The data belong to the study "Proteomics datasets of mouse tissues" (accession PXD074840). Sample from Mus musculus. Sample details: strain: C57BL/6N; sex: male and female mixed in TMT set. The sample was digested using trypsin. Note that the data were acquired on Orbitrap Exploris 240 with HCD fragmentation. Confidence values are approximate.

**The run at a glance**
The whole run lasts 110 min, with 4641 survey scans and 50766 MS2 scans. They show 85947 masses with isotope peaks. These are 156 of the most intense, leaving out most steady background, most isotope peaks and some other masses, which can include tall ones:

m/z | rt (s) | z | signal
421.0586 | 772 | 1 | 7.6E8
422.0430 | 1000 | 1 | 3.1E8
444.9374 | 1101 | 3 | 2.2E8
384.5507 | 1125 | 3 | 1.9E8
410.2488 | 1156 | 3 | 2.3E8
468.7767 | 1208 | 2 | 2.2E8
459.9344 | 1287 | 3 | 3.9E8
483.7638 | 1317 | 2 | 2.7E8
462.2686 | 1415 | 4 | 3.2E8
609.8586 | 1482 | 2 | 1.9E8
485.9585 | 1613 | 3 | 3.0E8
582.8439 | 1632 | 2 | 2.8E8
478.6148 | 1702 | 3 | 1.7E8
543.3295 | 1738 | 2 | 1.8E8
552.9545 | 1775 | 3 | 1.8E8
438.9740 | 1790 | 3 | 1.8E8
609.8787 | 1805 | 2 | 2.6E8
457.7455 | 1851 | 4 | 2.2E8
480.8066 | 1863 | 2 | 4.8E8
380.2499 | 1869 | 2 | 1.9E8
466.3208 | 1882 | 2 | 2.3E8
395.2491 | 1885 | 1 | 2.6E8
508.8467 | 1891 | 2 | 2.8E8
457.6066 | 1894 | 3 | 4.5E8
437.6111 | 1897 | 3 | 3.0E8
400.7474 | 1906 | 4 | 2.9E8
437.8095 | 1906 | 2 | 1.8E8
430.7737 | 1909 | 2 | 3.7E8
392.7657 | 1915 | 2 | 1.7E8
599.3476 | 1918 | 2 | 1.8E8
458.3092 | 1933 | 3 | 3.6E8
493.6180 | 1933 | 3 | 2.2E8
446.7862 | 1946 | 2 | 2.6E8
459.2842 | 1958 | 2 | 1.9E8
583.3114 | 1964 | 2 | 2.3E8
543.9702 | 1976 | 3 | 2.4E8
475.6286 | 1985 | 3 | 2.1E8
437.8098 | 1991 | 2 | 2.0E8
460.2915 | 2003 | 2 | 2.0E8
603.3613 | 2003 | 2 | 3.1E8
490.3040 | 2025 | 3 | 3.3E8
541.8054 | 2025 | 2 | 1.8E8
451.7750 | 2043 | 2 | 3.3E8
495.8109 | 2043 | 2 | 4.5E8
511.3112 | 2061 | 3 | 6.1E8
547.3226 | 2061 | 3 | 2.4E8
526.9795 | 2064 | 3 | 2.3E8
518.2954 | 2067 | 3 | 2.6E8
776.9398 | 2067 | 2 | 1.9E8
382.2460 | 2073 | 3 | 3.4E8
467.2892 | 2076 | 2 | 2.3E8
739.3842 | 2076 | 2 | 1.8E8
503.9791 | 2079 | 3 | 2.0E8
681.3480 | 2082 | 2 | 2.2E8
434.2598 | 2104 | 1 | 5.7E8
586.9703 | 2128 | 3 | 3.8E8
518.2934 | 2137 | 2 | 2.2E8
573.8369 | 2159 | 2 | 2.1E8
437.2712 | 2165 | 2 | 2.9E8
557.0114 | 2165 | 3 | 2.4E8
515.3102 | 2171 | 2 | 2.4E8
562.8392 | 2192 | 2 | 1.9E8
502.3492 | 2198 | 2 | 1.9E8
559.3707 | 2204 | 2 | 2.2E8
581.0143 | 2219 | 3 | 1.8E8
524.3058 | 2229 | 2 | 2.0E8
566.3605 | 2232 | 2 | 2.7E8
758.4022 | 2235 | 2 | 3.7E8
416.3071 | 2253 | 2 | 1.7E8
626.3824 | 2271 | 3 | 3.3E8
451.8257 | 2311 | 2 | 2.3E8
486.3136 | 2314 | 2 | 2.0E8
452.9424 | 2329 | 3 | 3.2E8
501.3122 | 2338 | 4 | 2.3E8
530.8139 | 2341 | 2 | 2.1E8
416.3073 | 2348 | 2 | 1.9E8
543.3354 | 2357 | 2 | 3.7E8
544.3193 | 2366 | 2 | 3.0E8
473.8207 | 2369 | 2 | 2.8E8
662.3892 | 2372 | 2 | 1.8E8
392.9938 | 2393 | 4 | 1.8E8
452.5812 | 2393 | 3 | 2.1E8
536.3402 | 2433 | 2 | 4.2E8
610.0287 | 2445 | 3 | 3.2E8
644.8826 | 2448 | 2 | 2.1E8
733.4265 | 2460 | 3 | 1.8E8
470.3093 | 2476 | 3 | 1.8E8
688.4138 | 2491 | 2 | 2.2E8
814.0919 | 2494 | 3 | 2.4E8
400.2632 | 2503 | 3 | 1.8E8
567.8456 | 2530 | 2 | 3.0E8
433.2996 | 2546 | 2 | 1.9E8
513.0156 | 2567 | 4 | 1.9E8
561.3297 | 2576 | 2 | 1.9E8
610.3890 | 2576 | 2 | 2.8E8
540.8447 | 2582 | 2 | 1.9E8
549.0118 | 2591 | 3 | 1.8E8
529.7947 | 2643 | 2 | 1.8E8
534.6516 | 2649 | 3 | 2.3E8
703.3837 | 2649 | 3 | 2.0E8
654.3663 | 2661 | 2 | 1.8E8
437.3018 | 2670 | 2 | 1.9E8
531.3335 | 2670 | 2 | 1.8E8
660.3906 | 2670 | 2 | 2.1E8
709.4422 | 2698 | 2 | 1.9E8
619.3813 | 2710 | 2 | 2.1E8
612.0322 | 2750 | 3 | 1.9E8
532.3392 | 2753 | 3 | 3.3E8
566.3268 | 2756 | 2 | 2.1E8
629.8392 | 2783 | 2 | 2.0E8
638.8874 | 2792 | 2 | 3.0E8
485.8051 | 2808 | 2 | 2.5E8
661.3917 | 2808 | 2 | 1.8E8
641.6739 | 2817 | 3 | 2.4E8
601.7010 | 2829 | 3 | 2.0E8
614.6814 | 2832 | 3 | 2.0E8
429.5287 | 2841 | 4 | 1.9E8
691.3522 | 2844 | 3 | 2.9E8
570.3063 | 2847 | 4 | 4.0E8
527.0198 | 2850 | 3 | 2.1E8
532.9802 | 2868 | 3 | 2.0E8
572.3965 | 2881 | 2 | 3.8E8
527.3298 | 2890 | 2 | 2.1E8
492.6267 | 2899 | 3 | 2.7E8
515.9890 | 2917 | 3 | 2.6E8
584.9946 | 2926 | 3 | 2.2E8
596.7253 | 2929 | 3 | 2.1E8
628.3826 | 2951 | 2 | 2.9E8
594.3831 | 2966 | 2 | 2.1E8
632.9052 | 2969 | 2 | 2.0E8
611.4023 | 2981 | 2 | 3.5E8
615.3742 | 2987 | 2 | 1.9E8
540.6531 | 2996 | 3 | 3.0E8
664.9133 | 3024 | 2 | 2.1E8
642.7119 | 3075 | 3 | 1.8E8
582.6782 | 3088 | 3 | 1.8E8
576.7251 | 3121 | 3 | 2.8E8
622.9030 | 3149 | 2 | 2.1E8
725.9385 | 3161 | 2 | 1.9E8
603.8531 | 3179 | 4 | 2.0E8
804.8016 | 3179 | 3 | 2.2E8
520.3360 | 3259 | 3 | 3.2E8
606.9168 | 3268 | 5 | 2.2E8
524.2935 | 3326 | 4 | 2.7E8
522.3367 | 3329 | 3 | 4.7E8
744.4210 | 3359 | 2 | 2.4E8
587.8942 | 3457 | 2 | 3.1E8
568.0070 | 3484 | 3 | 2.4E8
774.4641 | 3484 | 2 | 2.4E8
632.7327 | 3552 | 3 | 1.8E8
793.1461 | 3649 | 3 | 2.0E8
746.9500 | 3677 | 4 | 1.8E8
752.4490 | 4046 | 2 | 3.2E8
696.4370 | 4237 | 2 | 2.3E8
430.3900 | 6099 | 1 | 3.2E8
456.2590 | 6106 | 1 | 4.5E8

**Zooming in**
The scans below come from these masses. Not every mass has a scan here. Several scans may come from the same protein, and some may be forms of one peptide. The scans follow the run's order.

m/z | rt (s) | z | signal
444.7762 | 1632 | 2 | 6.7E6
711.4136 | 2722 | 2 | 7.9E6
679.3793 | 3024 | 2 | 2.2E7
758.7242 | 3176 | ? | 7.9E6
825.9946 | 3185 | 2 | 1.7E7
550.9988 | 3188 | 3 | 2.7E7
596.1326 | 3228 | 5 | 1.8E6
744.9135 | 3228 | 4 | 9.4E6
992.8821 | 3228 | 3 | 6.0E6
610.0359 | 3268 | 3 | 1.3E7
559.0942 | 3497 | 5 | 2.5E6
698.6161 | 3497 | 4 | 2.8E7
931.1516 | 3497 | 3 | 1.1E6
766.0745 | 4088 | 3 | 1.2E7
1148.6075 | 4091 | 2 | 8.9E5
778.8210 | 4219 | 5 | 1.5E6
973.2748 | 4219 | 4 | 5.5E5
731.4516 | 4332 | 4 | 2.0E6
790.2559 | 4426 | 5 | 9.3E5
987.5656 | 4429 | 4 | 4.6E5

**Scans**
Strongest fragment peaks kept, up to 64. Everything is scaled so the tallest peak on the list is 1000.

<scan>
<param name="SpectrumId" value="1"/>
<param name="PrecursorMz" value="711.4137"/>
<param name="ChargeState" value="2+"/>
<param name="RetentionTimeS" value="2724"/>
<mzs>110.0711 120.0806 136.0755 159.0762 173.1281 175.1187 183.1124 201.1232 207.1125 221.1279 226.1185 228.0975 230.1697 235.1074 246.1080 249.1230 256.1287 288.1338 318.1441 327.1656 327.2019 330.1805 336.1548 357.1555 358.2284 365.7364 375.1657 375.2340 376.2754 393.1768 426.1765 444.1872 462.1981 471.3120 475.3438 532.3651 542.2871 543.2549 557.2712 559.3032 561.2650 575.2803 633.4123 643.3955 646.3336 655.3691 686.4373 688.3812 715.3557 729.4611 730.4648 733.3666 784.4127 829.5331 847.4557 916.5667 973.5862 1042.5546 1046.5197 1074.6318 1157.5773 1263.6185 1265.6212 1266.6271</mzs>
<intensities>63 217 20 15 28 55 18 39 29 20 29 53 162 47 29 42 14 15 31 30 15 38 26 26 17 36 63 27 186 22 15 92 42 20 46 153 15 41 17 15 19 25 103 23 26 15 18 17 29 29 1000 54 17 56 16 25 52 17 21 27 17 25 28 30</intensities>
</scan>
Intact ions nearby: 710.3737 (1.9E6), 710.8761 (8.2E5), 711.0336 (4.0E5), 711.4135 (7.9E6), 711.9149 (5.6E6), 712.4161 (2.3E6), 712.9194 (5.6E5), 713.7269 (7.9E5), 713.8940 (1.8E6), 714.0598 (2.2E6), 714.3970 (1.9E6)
Ions assigned:
mz,ion
376.28,y1
475.34,y2
532.37,y3
633.41,y4
730.46,y5
829.53,y6
916.57,y7
973.59,y8
1074.63,y9
201.12,b2
183.11,b2-H2O
330.18,b3-H2O
575.28,b6-H2O
173.13,a2
159.08,int(TG)
207.11,int(SF-CO)
221.13,int(FT-CO)
228.10,int(TGS-H2O)
235.11,int(SF)
246.11,int(TGS)
249.12,int(FT)
256.13,int(PTG)
318.14,int(SFT-H2O)
336.15,int(SFT)
393.18,int(SFTG)
120.08,imm F
230.17,intact tag
Suggested sequence: ISFTGSVPTGVK[+229.1629] [0.99]

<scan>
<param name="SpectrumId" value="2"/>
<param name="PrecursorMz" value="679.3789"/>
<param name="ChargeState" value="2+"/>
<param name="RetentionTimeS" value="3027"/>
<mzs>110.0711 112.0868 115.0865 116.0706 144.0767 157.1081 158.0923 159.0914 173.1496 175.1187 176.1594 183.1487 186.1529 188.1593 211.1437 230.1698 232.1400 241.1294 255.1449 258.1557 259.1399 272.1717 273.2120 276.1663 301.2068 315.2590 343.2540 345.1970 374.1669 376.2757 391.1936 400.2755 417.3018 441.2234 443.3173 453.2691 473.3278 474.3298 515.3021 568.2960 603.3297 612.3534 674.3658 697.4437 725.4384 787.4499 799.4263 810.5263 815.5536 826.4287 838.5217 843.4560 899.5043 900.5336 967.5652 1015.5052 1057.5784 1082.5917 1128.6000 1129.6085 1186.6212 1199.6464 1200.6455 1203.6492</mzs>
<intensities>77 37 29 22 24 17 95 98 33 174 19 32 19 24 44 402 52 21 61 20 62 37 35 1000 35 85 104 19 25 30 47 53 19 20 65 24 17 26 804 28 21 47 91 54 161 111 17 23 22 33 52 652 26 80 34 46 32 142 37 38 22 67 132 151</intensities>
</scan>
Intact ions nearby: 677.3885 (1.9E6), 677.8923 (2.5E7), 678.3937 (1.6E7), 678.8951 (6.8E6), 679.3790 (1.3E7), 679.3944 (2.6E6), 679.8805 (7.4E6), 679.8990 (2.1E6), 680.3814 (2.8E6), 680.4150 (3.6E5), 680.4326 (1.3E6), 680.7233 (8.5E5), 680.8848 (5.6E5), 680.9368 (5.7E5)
Ions assigned:
mz,ion
175.12,y1
276.17,y2
391.19,y3
843.46,y7
1015.51,y9
343.25,b1
400.28,b2
515.30,b3
612.35,b4
725.44,b5
838.52,b6
967.57,b7
1082.59,b8
157.11,y1-H2O
158.09,y1-NH3
258.16,y2-H2O
259.14,y2-NH3
374.17,y3-NH3
826.43,y7-NH3
315.26,a1
697.44,a5
810.53,a6
183.15,int(PL-CO)
211.14,int(PL)
453.27,int(PLLE)
568.30,int(PLLED)
112.09,imm R-NH3
230.17,intact tag
Suggested sequence: [+229.1629]-LGDPLLEDTR [0.99]
Looks chimeric with: [+229.1629]-AASGSALLWPR, 2+, precursor 679.39. Ions: y2 272.17, b5 603.33, b6 674.37, b7 787.45, y8 899.50, b8 900.53, y10 1057.58

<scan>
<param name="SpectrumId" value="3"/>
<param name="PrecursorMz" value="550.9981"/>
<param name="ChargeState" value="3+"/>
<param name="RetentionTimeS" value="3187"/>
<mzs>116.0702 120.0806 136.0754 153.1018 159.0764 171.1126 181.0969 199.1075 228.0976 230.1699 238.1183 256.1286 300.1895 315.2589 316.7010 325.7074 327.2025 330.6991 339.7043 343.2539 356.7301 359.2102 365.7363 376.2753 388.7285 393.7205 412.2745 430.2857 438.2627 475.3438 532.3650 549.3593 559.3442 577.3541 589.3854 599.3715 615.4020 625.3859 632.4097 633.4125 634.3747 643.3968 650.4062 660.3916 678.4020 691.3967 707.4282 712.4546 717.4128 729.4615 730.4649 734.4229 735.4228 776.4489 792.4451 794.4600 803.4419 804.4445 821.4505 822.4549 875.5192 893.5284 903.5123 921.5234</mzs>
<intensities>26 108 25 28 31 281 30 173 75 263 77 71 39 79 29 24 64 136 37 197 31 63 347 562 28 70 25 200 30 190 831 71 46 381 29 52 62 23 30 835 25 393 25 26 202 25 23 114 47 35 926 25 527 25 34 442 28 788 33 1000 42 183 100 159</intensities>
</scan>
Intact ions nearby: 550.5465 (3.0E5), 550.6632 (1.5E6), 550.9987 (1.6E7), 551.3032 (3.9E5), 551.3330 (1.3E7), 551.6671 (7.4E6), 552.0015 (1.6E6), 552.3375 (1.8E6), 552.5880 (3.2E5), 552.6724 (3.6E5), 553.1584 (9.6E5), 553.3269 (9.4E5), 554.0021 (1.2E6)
Compared with scan 1, this peptide measures about 229.16 Da heavier. Shared peaks include that scan's y1, y2, y3, y4 and y5. Shifted by that mass: that scan's b2 to 430.29.
Ions assigned:
mz,ion
376.28,y1
475.34,y2
532.37,y3
633.41,y4
730.46,y5
365.74,y5 2+
343.25,b1
430.29,b2
577.35,b3
678.40,b4
735.42,b5
822.45,b6
921.52,b7
615.40,y4-H2O
712.45,y5-H2O
356.73,y5-H2O 2+
412.27,b2-H2O
559.34,b3-H2O
660.39,b4-H2O
717.41,b5-H2O
804.44,b6-H2O
903.51,b7-H2O
315.26,a1
549.36,a3
650.41,a4
707.43,a5
794.46,a6
893.53,a7
159.08,int(TG)
171.11,int(PT-CO)
181.10,int(PT-H2O)
199.11,int(PT)
238.12,int(PTG-H2O)
256.13,int(PTG)
120.08,imm F
230.17,intact tag
Suggested sequence: [+229.1629]-ISFTGSVPTGVK[+229.1629] [0.99]

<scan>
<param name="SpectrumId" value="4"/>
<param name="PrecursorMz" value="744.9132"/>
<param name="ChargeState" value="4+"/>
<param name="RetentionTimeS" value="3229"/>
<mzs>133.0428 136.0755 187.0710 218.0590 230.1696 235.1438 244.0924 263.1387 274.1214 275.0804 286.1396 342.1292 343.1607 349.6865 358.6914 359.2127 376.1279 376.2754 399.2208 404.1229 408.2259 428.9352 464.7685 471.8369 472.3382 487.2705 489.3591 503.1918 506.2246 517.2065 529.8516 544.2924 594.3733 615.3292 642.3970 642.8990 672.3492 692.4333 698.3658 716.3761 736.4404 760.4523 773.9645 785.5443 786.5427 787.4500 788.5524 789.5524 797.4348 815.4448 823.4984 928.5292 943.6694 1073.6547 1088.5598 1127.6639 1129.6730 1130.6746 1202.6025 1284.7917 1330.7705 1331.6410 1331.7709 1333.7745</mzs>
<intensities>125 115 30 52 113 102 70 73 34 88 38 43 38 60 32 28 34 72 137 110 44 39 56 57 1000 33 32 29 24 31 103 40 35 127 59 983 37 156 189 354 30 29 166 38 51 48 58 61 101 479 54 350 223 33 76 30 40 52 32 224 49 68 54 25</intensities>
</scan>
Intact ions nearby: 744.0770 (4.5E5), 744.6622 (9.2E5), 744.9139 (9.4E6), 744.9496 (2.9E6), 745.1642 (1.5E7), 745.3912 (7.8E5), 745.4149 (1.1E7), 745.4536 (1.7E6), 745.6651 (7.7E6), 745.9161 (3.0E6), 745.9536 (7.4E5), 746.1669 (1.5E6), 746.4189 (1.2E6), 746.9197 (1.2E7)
Ions assigned:
mz,ion
376.28,y1
489.36,y2
943.67,y4
472.34,y4 2+
529.85,y5 2+
594.37,y6 2+
1284.79,y7
642.90,y7 2+
428.94,y7 3+
692.43,y8 2+
773.96,y9 2+
823.50,y10 2+
359.21,b1
487.27,b2
544.29,b3
615.33,b4
716.38,b5
815.44,b6
928.53,b7
1088.56,b8
1202.60,b10
1331.64,b11
698.37,b5-H2O
797.43,b6-H2O
787.45,a6
187.07,int(GE)
218.06,int(C[+57.0215]G)
235.14,int(VY-CO)
244.09,int(GGE)
263.14,int(VY)
274.12,int(LC[+57.0215])
275.08,int(C[+57.0215]GG)
286.14,int(GEV)
342.13,int(PED)
343.16,int(GGEV)
404.12,int(C[+57.0215]GGE)
133.04,imm C(cam)
136.08,imm Y
230.17,intact tag
Suggested sequence: [+229.1629]-EQGATVLC[+57.0215]GGEVYVPEDPK[+229.1629]LK[+229.1629] [0.99]

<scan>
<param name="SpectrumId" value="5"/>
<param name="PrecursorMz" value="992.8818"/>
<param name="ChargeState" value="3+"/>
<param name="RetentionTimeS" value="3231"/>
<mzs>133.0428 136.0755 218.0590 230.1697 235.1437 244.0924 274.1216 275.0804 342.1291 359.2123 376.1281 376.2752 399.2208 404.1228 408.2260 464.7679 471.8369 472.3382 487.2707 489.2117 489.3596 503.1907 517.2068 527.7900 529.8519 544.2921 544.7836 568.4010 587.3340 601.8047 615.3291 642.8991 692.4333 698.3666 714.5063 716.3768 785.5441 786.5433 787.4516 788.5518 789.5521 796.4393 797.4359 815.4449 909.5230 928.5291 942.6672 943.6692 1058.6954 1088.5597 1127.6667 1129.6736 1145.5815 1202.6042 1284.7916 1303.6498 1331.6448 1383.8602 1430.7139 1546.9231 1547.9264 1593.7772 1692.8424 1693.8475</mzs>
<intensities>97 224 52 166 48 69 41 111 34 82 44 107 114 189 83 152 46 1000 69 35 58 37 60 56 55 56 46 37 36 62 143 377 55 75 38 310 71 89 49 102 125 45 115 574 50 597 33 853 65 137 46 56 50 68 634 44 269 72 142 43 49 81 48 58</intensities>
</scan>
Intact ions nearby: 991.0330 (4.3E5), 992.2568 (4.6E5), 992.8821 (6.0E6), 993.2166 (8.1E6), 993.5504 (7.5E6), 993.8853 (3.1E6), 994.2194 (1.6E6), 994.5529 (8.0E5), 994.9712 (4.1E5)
The same neutral mass as scan 4, in a different charge state and at about the same time. Recurring here: that scan's y1, y2, y4, y4 2+, y5 2+, y7, y7 2+ and y8 2+.
Ions assigned:
mz,ion
376.28,y1
489.36,y2
943.67,y4
472.34,y4 2+
1058.70,y5
529.85,y5 2+
1284.79,y7
642.90,y7 2+
1383.86,y8
692.43,y8 2+
1546.92,y9
359.21,b1
487.27,b2
544.29,b3
615.33,b4
716.38,b5
815.44,b6
928.53,b7
1088.56,b8
1145.58,b9
1202.60,b10
1331.64,b11
1430.71,b12
1593.78,b13
1692.84,b14
698.37,b5-H2O
797.44,b6-H2O
587.33,a4
787.45,a6
1303.65,a11
218.06,int(C[+57.0215]G)
244.09,int(GGE)
274.12,int(LC[+57.0215])
275.08,int(C[+57.0215]GG)
342.13,int(PED)
404.12,int(C[+57.0215]GGE)
568.40,int(PK[+229.1629]L)
796.44,int(PEDPK[+229.1629])
909.52,int(PEDPK[+229.1629]L)
133.04,imm C(cam)
136.08,imm Y
230.17,intact tag
1547.93,y9 isotope
1693.85,b14 isotope
Suggested sequence: [+229.1629]-EQGATVLC[+57.0215]GGEVYVPEDPK[+229.1629]LK[+229.1629] [0.99]

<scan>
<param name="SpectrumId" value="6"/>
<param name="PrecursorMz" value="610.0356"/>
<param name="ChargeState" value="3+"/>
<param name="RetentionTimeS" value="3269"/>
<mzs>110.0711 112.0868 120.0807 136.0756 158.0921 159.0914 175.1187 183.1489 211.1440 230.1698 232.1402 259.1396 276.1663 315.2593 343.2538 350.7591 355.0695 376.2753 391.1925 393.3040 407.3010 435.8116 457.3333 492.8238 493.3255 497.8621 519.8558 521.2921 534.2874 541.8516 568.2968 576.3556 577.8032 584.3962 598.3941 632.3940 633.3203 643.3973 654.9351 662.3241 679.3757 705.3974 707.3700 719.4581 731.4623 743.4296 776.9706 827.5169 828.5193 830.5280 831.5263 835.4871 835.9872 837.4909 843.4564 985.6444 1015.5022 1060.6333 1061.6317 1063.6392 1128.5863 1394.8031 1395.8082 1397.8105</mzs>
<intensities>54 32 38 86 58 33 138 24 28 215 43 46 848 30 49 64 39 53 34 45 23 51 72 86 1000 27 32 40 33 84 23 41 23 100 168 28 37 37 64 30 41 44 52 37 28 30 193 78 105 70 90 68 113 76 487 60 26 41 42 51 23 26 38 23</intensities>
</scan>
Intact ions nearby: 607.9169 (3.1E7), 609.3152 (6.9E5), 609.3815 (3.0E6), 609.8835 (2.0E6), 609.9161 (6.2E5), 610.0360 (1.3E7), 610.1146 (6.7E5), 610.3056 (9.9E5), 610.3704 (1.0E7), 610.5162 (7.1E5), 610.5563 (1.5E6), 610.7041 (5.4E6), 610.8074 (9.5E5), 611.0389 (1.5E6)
Relative to scan 2, this peptide measures about 470.34 Da heavier. The peaks in common include scan 2's b1, y1, y2, y3, y7 and y9. Shifted by that mass: that scan's b3 to 985.64 (b5 here).
Ions assigned:
mz,ion
175.12,y1
276.17,y2
391.19,y3
633.32,y5
843.46,y7
1015.50,y9
1128.59,y10
743.43,y11 2+
343.25,b1
350.76,b2 2+
407.30,b3 2+
435.81,b4 2+
985.64,b5
493.33,b5 2+
541.85,b6 2+
598.39,b7 2+
654.94,b8 2+
719.46,b9 2+
776.97,b10 2+
158.09,y1-NH3
259.14,y2-NH3
315.26,a1
183.15,int(PL-CO)
211.14,int(PL)
568.30,int(PLLED)
643.40,int(K[+229.1629]LGD)
112.09,imm R-NH3
230.17,intact tag
Suggested sequence: [+229.1629]-IK[+229.1629]LGDPLLEDTR [0.99]

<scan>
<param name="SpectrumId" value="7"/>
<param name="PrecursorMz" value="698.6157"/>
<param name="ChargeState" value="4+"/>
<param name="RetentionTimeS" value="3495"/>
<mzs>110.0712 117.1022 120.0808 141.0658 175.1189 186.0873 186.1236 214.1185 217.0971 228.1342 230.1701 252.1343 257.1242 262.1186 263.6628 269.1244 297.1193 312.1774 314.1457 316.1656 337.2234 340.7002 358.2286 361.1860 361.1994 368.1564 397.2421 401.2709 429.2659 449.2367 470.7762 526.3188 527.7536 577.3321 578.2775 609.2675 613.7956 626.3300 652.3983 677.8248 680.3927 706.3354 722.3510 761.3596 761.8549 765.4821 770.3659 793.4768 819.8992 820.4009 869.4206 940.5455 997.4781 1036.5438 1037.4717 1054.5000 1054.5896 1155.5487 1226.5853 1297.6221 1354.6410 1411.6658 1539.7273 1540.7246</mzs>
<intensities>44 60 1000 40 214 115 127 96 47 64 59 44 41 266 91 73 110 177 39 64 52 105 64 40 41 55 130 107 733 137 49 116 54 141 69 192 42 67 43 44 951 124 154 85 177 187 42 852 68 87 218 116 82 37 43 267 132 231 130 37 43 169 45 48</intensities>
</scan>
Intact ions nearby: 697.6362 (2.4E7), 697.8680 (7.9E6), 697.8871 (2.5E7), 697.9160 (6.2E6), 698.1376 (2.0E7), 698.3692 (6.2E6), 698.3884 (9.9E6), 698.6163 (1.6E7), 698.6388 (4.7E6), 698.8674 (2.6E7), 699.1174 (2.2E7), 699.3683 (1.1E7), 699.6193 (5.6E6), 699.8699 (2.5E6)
Ions assigned:
mz,ion
175.12,y1
312.18,y2
449.24,y3
609.27,y4
722.35,y5
869.42,y6
997.48,y7
1054.50,y8
527.75,y8 2+
1155.55,y9
578.28,y9 2+
1226.59,y10
613.80,y10 2+
1297.62,y11
1354.64,y12
677.82,y12 2+
1411.67,y13
706.34,y13 2+
1539.73,y14
770.37,y14 2+
819.90,y15 2+
358.23,b2
429.27,b3
526.32,b4
680.39,b6
793.48,b7
940.55,b8
1054.59,b9
1037.47,y8-NH3
761.36,y14-H2O 2+
761.85,y14-NH3 2+
401.27,a3
652.40,a6
765.48,a7
186.09,int(QG)
186.12,int(NV-CO)
214.12,int(NV)
228.13,int(VQ)
252.13,int(PPG)
257.12,int(GGAA)
262.12,int(FN)
314.15,int(QGGA)
361.19,int(FNV)
626.33,int(PPGLFN)
110.07,imm H
120.08,imm F
230.17,intact tag
820.40,y15 2+ isotope
1540.72,y14 isotope
Suggested sequence: [+229.1629]-AGAPPGLFNVVQGGAATGQFLC[+57.0215]HHR [0.99]

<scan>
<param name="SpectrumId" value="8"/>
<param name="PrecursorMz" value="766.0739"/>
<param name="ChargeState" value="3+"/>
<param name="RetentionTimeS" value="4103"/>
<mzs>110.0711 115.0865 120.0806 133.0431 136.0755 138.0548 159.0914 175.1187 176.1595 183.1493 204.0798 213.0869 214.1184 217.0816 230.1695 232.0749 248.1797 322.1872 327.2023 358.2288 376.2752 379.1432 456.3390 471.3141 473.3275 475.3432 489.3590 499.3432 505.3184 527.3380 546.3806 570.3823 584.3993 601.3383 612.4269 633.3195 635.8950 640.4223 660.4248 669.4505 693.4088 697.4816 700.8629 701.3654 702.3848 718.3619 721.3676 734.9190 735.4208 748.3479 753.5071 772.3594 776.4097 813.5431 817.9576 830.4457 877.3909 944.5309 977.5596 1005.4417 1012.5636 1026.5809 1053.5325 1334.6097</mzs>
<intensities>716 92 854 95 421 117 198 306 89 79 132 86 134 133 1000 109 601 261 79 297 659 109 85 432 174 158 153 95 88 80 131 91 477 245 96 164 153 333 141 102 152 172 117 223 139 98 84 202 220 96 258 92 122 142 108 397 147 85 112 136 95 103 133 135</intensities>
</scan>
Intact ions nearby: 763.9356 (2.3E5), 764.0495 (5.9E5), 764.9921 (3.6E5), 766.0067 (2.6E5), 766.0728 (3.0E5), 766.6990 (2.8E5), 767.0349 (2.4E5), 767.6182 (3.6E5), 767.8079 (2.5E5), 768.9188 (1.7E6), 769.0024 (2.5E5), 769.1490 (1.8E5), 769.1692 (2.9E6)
Ions assigned:
mz,ion
376.28,y1
475.34,y2
546.38,y3
660.42,y4
772.36,y11 2+
527.34,b3
640.42,b4
753.51,b5
499.34,a3
612.43,a4
120.08,imm F
133.04,imm C(cam)
230.17,intact tag
Suggested sequence: [+229.1629]-SPLIIFSDC[+57.0215]NMENAVK[+229.1629] [0.90]

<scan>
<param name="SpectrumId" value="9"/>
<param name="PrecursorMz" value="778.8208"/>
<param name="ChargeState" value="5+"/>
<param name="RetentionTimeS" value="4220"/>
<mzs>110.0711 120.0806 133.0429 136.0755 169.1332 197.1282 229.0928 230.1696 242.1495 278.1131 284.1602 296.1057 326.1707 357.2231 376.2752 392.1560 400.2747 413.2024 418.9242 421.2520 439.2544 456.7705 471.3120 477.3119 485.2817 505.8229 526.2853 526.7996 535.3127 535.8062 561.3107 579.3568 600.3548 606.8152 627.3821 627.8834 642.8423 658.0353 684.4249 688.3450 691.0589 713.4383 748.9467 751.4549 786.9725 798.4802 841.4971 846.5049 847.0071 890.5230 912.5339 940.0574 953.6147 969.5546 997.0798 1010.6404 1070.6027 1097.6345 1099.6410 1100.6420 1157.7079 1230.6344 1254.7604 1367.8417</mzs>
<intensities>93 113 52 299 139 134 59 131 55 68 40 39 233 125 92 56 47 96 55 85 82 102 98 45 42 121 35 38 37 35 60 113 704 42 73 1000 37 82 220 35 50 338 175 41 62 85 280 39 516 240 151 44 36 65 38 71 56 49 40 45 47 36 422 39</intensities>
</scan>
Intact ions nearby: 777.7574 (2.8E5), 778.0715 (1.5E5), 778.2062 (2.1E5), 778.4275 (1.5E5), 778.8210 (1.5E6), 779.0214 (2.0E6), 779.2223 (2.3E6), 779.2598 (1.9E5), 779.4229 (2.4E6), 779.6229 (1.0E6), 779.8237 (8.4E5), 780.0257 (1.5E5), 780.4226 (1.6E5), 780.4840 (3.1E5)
Ions assigned:
mz,ion
376.28,y1
953.61,y4
477.31,y4 2+
1010.64,y5
505.82,y5 2+
1157.71,y6
579.36,y6 2+
1254.76,y7
627.88,y7 2+
418.92,y7 3+
1367.84,y8
684.42,y8 2+
748.95,y9 2+
798.48,y10 2+
847.01,y11 2+
890.52,y12 2+
940.06,y13 2+
997.08,y14 2+
400.27,b2
471.31,b3
600.35,b4
713.44,b5
841.50,b6
912.53,b7
969.55,b8
1070.60,b9
1230.63,b10
169.13,int(PV-CO)
197.13,int(PV)
229.09,int(NN)
242.15,int(LQ)
278.11,int(NY)
284.16,int(VSP)
326.17,int(PVE)
392.16,int(NNY)
413.20,int(SPVE)
439.25,int(PVEL)
120.08,imm F
133.04,imm C(cam)
136.08,imm Y
230.17,intact tag
Suggested sequence: [+229.1629]-VAAELQAGTC[+57.0215]YINNYNVSPVELPFGGYK[+229.1629]K[+229.1629] [0.99]

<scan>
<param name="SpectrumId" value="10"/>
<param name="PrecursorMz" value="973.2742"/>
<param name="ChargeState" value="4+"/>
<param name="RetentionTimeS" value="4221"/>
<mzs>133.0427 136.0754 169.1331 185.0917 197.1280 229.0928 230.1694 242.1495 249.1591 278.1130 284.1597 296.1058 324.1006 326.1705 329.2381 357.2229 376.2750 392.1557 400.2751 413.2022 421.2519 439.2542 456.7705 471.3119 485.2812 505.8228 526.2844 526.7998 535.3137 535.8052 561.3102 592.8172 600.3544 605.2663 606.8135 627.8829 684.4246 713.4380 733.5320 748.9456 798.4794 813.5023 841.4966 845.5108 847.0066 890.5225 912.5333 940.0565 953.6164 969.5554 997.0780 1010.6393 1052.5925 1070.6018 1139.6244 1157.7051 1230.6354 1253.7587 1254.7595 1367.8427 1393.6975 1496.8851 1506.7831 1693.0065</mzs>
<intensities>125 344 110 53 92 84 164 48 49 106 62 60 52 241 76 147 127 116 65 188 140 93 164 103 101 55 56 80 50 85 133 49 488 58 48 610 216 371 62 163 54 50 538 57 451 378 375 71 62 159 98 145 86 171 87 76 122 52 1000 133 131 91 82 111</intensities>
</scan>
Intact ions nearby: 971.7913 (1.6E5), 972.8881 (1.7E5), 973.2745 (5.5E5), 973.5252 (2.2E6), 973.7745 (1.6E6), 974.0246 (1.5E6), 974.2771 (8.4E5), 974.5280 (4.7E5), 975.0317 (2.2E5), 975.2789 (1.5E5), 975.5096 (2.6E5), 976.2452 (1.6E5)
The same neutral mass as scan 9, at another charge and at about the same time. Shared peaks include that scan's y8, y8 2+, y9 2+, y10 2+, y11 2+, y12 2+, y13 2+ and y14 2+.
Ions assigned:
mz,ion
376.28,y1
733.53,y2
953.62,y4
1010.64,y5
505.82,y5 2+
1157.71,y6
1254.76,y7
627.88,y7 2+
1367.84,y8
684.42,y8 2+
1496.89,y9
748.95,y9 2+
798.48,y10 2+
1693.01,y11
847.01,y11 2+
890.52,y12 2+
940.06,y13 2+
997.08,y14 2+
329.24,b1
400.28,b2
471.31,b3
600.35,b4
713.44,b5
841.50,b6
912.53,b7
969.56,b8
1070.60,b9
1230.64,b10
1393.70,b11
1506.78,b12
1052.59,b9-H2O
813.50,a6
169.13,int(PV-CO)
185.09,int(SP)
197.13,int(PV)
229.09,int(NN)
242.15,int(LQ)
278.11,int(NY)
284.16,int(VSP)
296.11,int(C[+57.0215]Y-CO)
324.10,int(C[+57.0215]Y)
326.17,int(PVE)
392.16,int(NNY)
413.20,int(SPVE)
439.25,int(PVEL)
133.04,imm C(cam)
136.08,imm Y
230.17,intact tag
Suggested sequence: [+229.1629]-VAAELQAGTC[+57.0215]YINNYNVSPVELPFGGYK[+229.1629]K[+229.1629] [0.99]

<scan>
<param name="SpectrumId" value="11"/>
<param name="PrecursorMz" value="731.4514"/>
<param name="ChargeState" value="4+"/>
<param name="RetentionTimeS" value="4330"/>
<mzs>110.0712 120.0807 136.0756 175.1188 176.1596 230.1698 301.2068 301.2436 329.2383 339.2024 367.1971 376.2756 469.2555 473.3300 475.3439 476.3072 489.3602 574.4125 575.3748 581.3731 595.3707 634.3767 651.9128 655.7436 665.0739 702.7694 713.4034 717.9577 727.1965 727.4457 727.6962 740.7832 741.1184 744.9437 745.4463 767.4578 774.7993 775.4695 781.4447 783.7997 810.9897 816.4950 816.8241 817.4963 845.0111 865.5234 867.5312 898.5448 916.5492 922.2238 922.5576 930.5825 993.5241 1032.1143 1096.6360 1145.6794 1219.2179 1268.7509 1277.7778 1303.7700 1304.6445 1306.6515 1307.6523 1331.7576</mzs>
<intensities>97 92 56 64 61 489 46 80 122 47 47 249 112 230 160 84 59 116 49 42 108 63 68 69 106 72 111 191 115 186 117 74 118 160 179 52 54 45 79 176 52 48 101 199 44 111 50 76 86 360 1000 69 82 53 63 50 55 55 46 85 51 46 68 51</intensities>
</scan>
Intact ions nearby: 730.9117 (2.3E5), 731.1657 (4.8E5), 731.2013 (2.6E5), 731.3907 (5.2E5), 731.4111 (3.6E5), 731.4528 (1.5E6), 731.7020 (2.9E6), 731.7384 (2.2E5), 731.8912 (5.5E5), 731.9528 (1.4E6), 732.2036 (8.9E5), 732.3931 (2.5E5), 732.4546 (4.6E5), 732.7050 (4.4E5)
Ions assigned:
mz,ion
376.28,y1
475.34,y2
574.41,y3
817.50,y5
930.58,y6
717.96,y8 2+
775.47,y9 2+
810.99,y10 2+
867.53,y11 2+
816.50,y15 3+
865.52,y16 3+
329.24,b1
476.31,b2
575.37,b3
595.37,b6 2+
651.91,b7 2+
744.94,b9 2+
665.07,b11 3+
702.77,b12 3+
740.78,b13 3+
783.80,b14 3+
816.82,b15 3+
301.24,a1
727.20,prec-NH3 4+
120.08,imm F
230.17,intact tag
727.45,prec-NH3 4+ isotope
727.70,prec-NH3 4+ 2nd isotope
741.12,b13 3+ isotope
745.45,b9 2+ isotope
Suggested sequence: [+229.1629]-VFVQK[+229.1629]EIADK[+229.1629]FINEVVK[+229.1629] [0.99]

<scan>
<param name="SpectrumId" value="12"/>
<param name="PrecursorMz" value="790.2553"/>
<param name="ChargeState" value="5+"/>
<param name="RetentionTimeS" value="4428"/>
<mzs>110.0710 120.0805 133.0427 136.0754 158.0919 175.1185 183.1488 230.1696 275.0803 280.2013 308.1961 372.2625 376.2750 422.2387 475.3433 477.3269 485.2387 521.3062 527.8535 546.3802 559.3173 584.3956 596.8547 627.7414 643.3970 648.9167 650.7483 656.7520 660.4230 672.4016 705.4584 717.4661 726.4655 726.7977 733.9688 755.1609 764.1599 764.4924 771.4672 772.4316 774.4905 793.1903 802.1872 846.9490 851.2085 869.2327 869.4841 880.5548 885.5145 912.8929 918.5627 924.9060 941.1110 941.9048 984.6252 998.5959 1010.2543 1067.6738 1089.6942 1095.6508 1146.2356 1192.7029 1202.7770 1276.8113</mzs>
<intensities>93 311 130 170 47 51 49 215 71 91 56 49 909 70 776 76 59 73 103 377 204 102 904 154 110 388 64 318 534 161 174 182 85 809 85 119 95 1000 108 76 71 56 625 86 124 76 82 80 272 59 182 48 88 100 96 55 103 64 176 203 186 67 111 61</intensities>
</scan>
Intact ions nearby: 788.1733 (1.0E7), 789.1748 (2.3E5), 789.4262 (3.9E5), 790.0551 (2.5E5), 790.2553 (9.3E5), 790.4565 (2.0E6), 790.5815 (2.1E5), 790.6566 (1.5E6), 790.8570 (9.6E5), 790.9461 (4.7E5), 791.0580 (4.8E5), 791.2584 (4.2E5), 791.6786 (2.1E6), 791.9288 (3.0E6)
Compared with scan 8, this peptide measures about 1651.04 Da heavier. Recurring here: that scan's y1, y2, y3 and y4.
Ions assigned:
mz,ion
376.28,y1
475.34,y2
546.38,y3
660.42,y4
372.26,b3 2+
477.33,b5 2+
527.85,b6 2+
584.40,b7 2+
648.92,b8 2+
705.46,b9 2+
733.97,b10 2+
941.11,b12 2+
627.74,b12 3+
984.63,b13 2+
656.75,b13 3+
1089.69,b15 2+
726.80,b15 3+
1146.24,b16 2+
764.49,b16 3+
1202.78,b17 2+
802.19,b17 3+
851.21,b18 3+
918.56,b20 3+
643.40,y4-NH3
772.43,y5-NH3
275.08,int(C[+57.0215]N)
120.08,imm F
133.04,imm C(cam)
230.17,intact tag
Suggested sequence: [+229.1629]-GVK[+229.1629]PITLELGGK[+229.1629]SPLIIFSDC[+57.0215]NMENAVK[+229.1629] [0.99]

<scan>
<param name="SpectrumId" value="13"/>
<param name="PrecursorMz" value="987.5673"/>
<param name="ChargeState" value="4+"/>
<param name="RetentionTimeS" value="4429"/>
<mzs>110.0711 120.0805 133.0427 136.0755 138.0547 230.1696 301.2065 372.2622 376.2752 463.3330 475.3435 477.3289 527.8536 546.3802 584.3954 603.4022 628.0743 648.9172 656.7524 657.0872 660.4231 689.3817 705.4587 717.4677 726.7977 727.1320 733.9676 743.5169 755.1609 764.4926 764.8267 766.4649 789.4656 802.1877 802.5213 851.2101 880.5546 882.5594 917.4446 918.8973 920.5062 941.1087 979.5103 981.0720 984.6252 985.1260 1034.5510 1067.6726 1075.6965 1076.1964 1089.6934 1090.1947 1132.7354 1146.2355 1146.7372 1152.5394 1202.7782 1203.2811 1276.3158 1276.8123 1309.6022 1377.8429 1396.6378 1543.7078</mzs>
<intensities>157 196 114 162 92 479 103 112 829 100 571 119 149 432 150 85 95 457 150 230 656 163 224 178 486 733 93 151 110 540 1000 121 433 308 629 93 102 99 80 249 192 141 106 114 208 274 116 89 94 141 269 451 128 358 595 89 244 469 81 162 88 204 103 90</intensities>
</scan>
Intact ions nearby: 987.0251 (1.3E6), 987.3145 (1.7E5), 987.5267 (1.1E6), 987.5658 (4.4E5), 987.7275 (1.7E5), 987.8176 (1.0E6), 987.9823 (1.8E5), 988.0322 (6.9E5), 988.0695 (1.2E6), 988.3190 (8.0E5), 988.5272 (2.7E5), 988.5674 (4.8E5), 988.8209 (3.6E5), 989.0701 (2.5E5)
The same neutral mass as scan 12, in a different charge state and at about the same time. The peaks in common include scan 12's b16 3+, b17 2+, b17 3+, b18 3+, y1, y2, y3 and y4.
Ions assigned:
mz,ion
376.28,y1
475.34,y2
546.38,y3
660.42,y4
789.47,y5
920.51,y6
1034.55,y7
1309.60,y9
1396.64,y10
1543.71,y11
743.52,b3
372.26,b3 2+
477.33,b5 2+
527.85,b6 2+
584.40,b7 2+
648.92,b8 2+
705.46,b9 2+
733.97,b10 2+
941.11,b12 2+
984.63,b13 2+
656.75,b13 3+
1089.69,b15 2+
726.80,b15 3+
1146.24,b16 2+
764.49,b16 3+
1202.78,b17 2+
802.19,b17 3+
1276.32,b18 2+
851.21,b18 3+
120.08,imm F
133.04,imm C(cam)
230.17,intact tag
657.09,b13 3+ isotope
727.13,b15 3+ isotope
764.83,b16 3+ isotope
802.52,b17 3+ isotope
985.13,b13 2+ isotope
1090.19,b15 2+ isotope
1146.74,b16 2+ isotope
1203.28,b17 2+ isotope
1276.81,b18 2+ isotope
Suggested sequence: [+229.1629]-GVK[+229.1629]PITLELGGK[+229.1629]SPLIIFSDC[+57.0215]NMENAVK[+229.1629] [0.99]

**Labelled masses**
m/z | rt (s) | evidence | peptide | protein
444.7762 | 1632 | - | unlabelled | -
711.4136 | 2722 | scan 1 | ISFTGSVPTGVK[+229.1629] | Aldh9a1
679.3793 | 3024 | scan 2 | [+229.1629]-LGDPLLEDTR | Aldh9a1
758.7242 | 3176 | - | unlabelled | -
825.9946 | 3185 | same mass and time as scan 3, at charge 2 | [+229.1629]-ISFTGSVPTGVK[+229.1629] | Aldh9a1
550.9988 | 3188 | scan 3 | [+229.1629]-ISFTGSVPTGVK[+229.1629] | Aldh9a1
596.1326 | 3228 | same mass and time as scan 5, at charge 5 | [+229.1629]-EQGATVLC[+57.0215]GGEVYVPEDPK[+229.1629]LK[+229.1629] | Aldh9a1
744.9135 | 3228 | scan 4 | [+229.1629]-EQGATVLC[+57.0215]GGEVYVPEDPK[+229.1629]LK[+229.1629] | Aldh9a1
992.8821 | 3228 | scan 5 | [+229.1629]-EQGATVLC[+57.0215]GGEVYVPEDPK[+229.1629]LK[+229.1629] | Aldh9a1
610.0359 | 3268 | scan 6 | [+229.1629]-IK[+229.1629]LGDPLLEDTR | Aldh9a1
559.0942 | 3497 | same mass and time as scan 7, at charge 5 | [+229.1629]-AGAPPGLFNVVQGGAATGQFLC[+57.0215]HHR | Aldh9a1
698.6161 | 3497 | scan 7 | [+229.1629]-AGAPPGLFNVVQGGAATGQFLC[+57.0215]HHR | Aldh9a1
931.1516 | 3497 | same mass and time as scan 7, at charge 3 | [+229.1629]-AGAPPGLFNVVQGGAATGQFLC[+57.0215]HHR | Aldh9a1
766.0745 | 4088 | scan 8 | [+229.1629]-SPLIIFSDC[+57.0215]NMENAVK[+229.1629] | Aldh9a1
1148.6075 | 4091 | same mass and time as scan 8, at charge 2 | [+229.1629]-SPLIIFSDC[+57.0215]NMENAVK[+229.1629] | Aldh9a1
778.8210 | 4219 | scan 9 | [+229.1629]-VAAELQAGTC[+57.0215]YINNYNVSPVELPFGGYK[+229.1629]K[+229.1629] | Aldh9a1
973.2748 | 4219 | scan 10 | [+229.1629]-VAAELQAGTC[+57.0215]YINNYNVSPVELPFGGYK[+229.1629]K[+229.1629] | Aldh9a1
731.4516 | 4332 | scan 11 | [+229.1629]-VFVQK[+229.1629]EIADK[+229.1629]FINEVVK[+229.1629] | Aldh9a1
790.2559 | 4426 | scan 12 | [+229.1629]-GVK[+229.1629]PITLELGGK[+229.1629]SPLIIFSDC[+57.0215]NMENAVK[+229.1629] | Aldh9a1
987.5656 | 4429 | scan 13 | [+229.1629]-GVK[+229.1629]PITLELGGK[+229.1629]SPLIIFSDC[+57.0215]NMENAVK[+229.1629] | Aldh9a1

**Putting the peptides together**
- Scans 1, 2, 3, 4, 5, 6, 7, 8, 9, 10, 11, 12 and 13: 9 peptides of 4-trimethylaminobutyraldehyde dehydrogenase (Aldh9a1, Q9JLJ2). These scans cover residues 199-223, 228-239, 247-274, 294-310, 315-326, 348-368 and 434-462 of its 494 residues.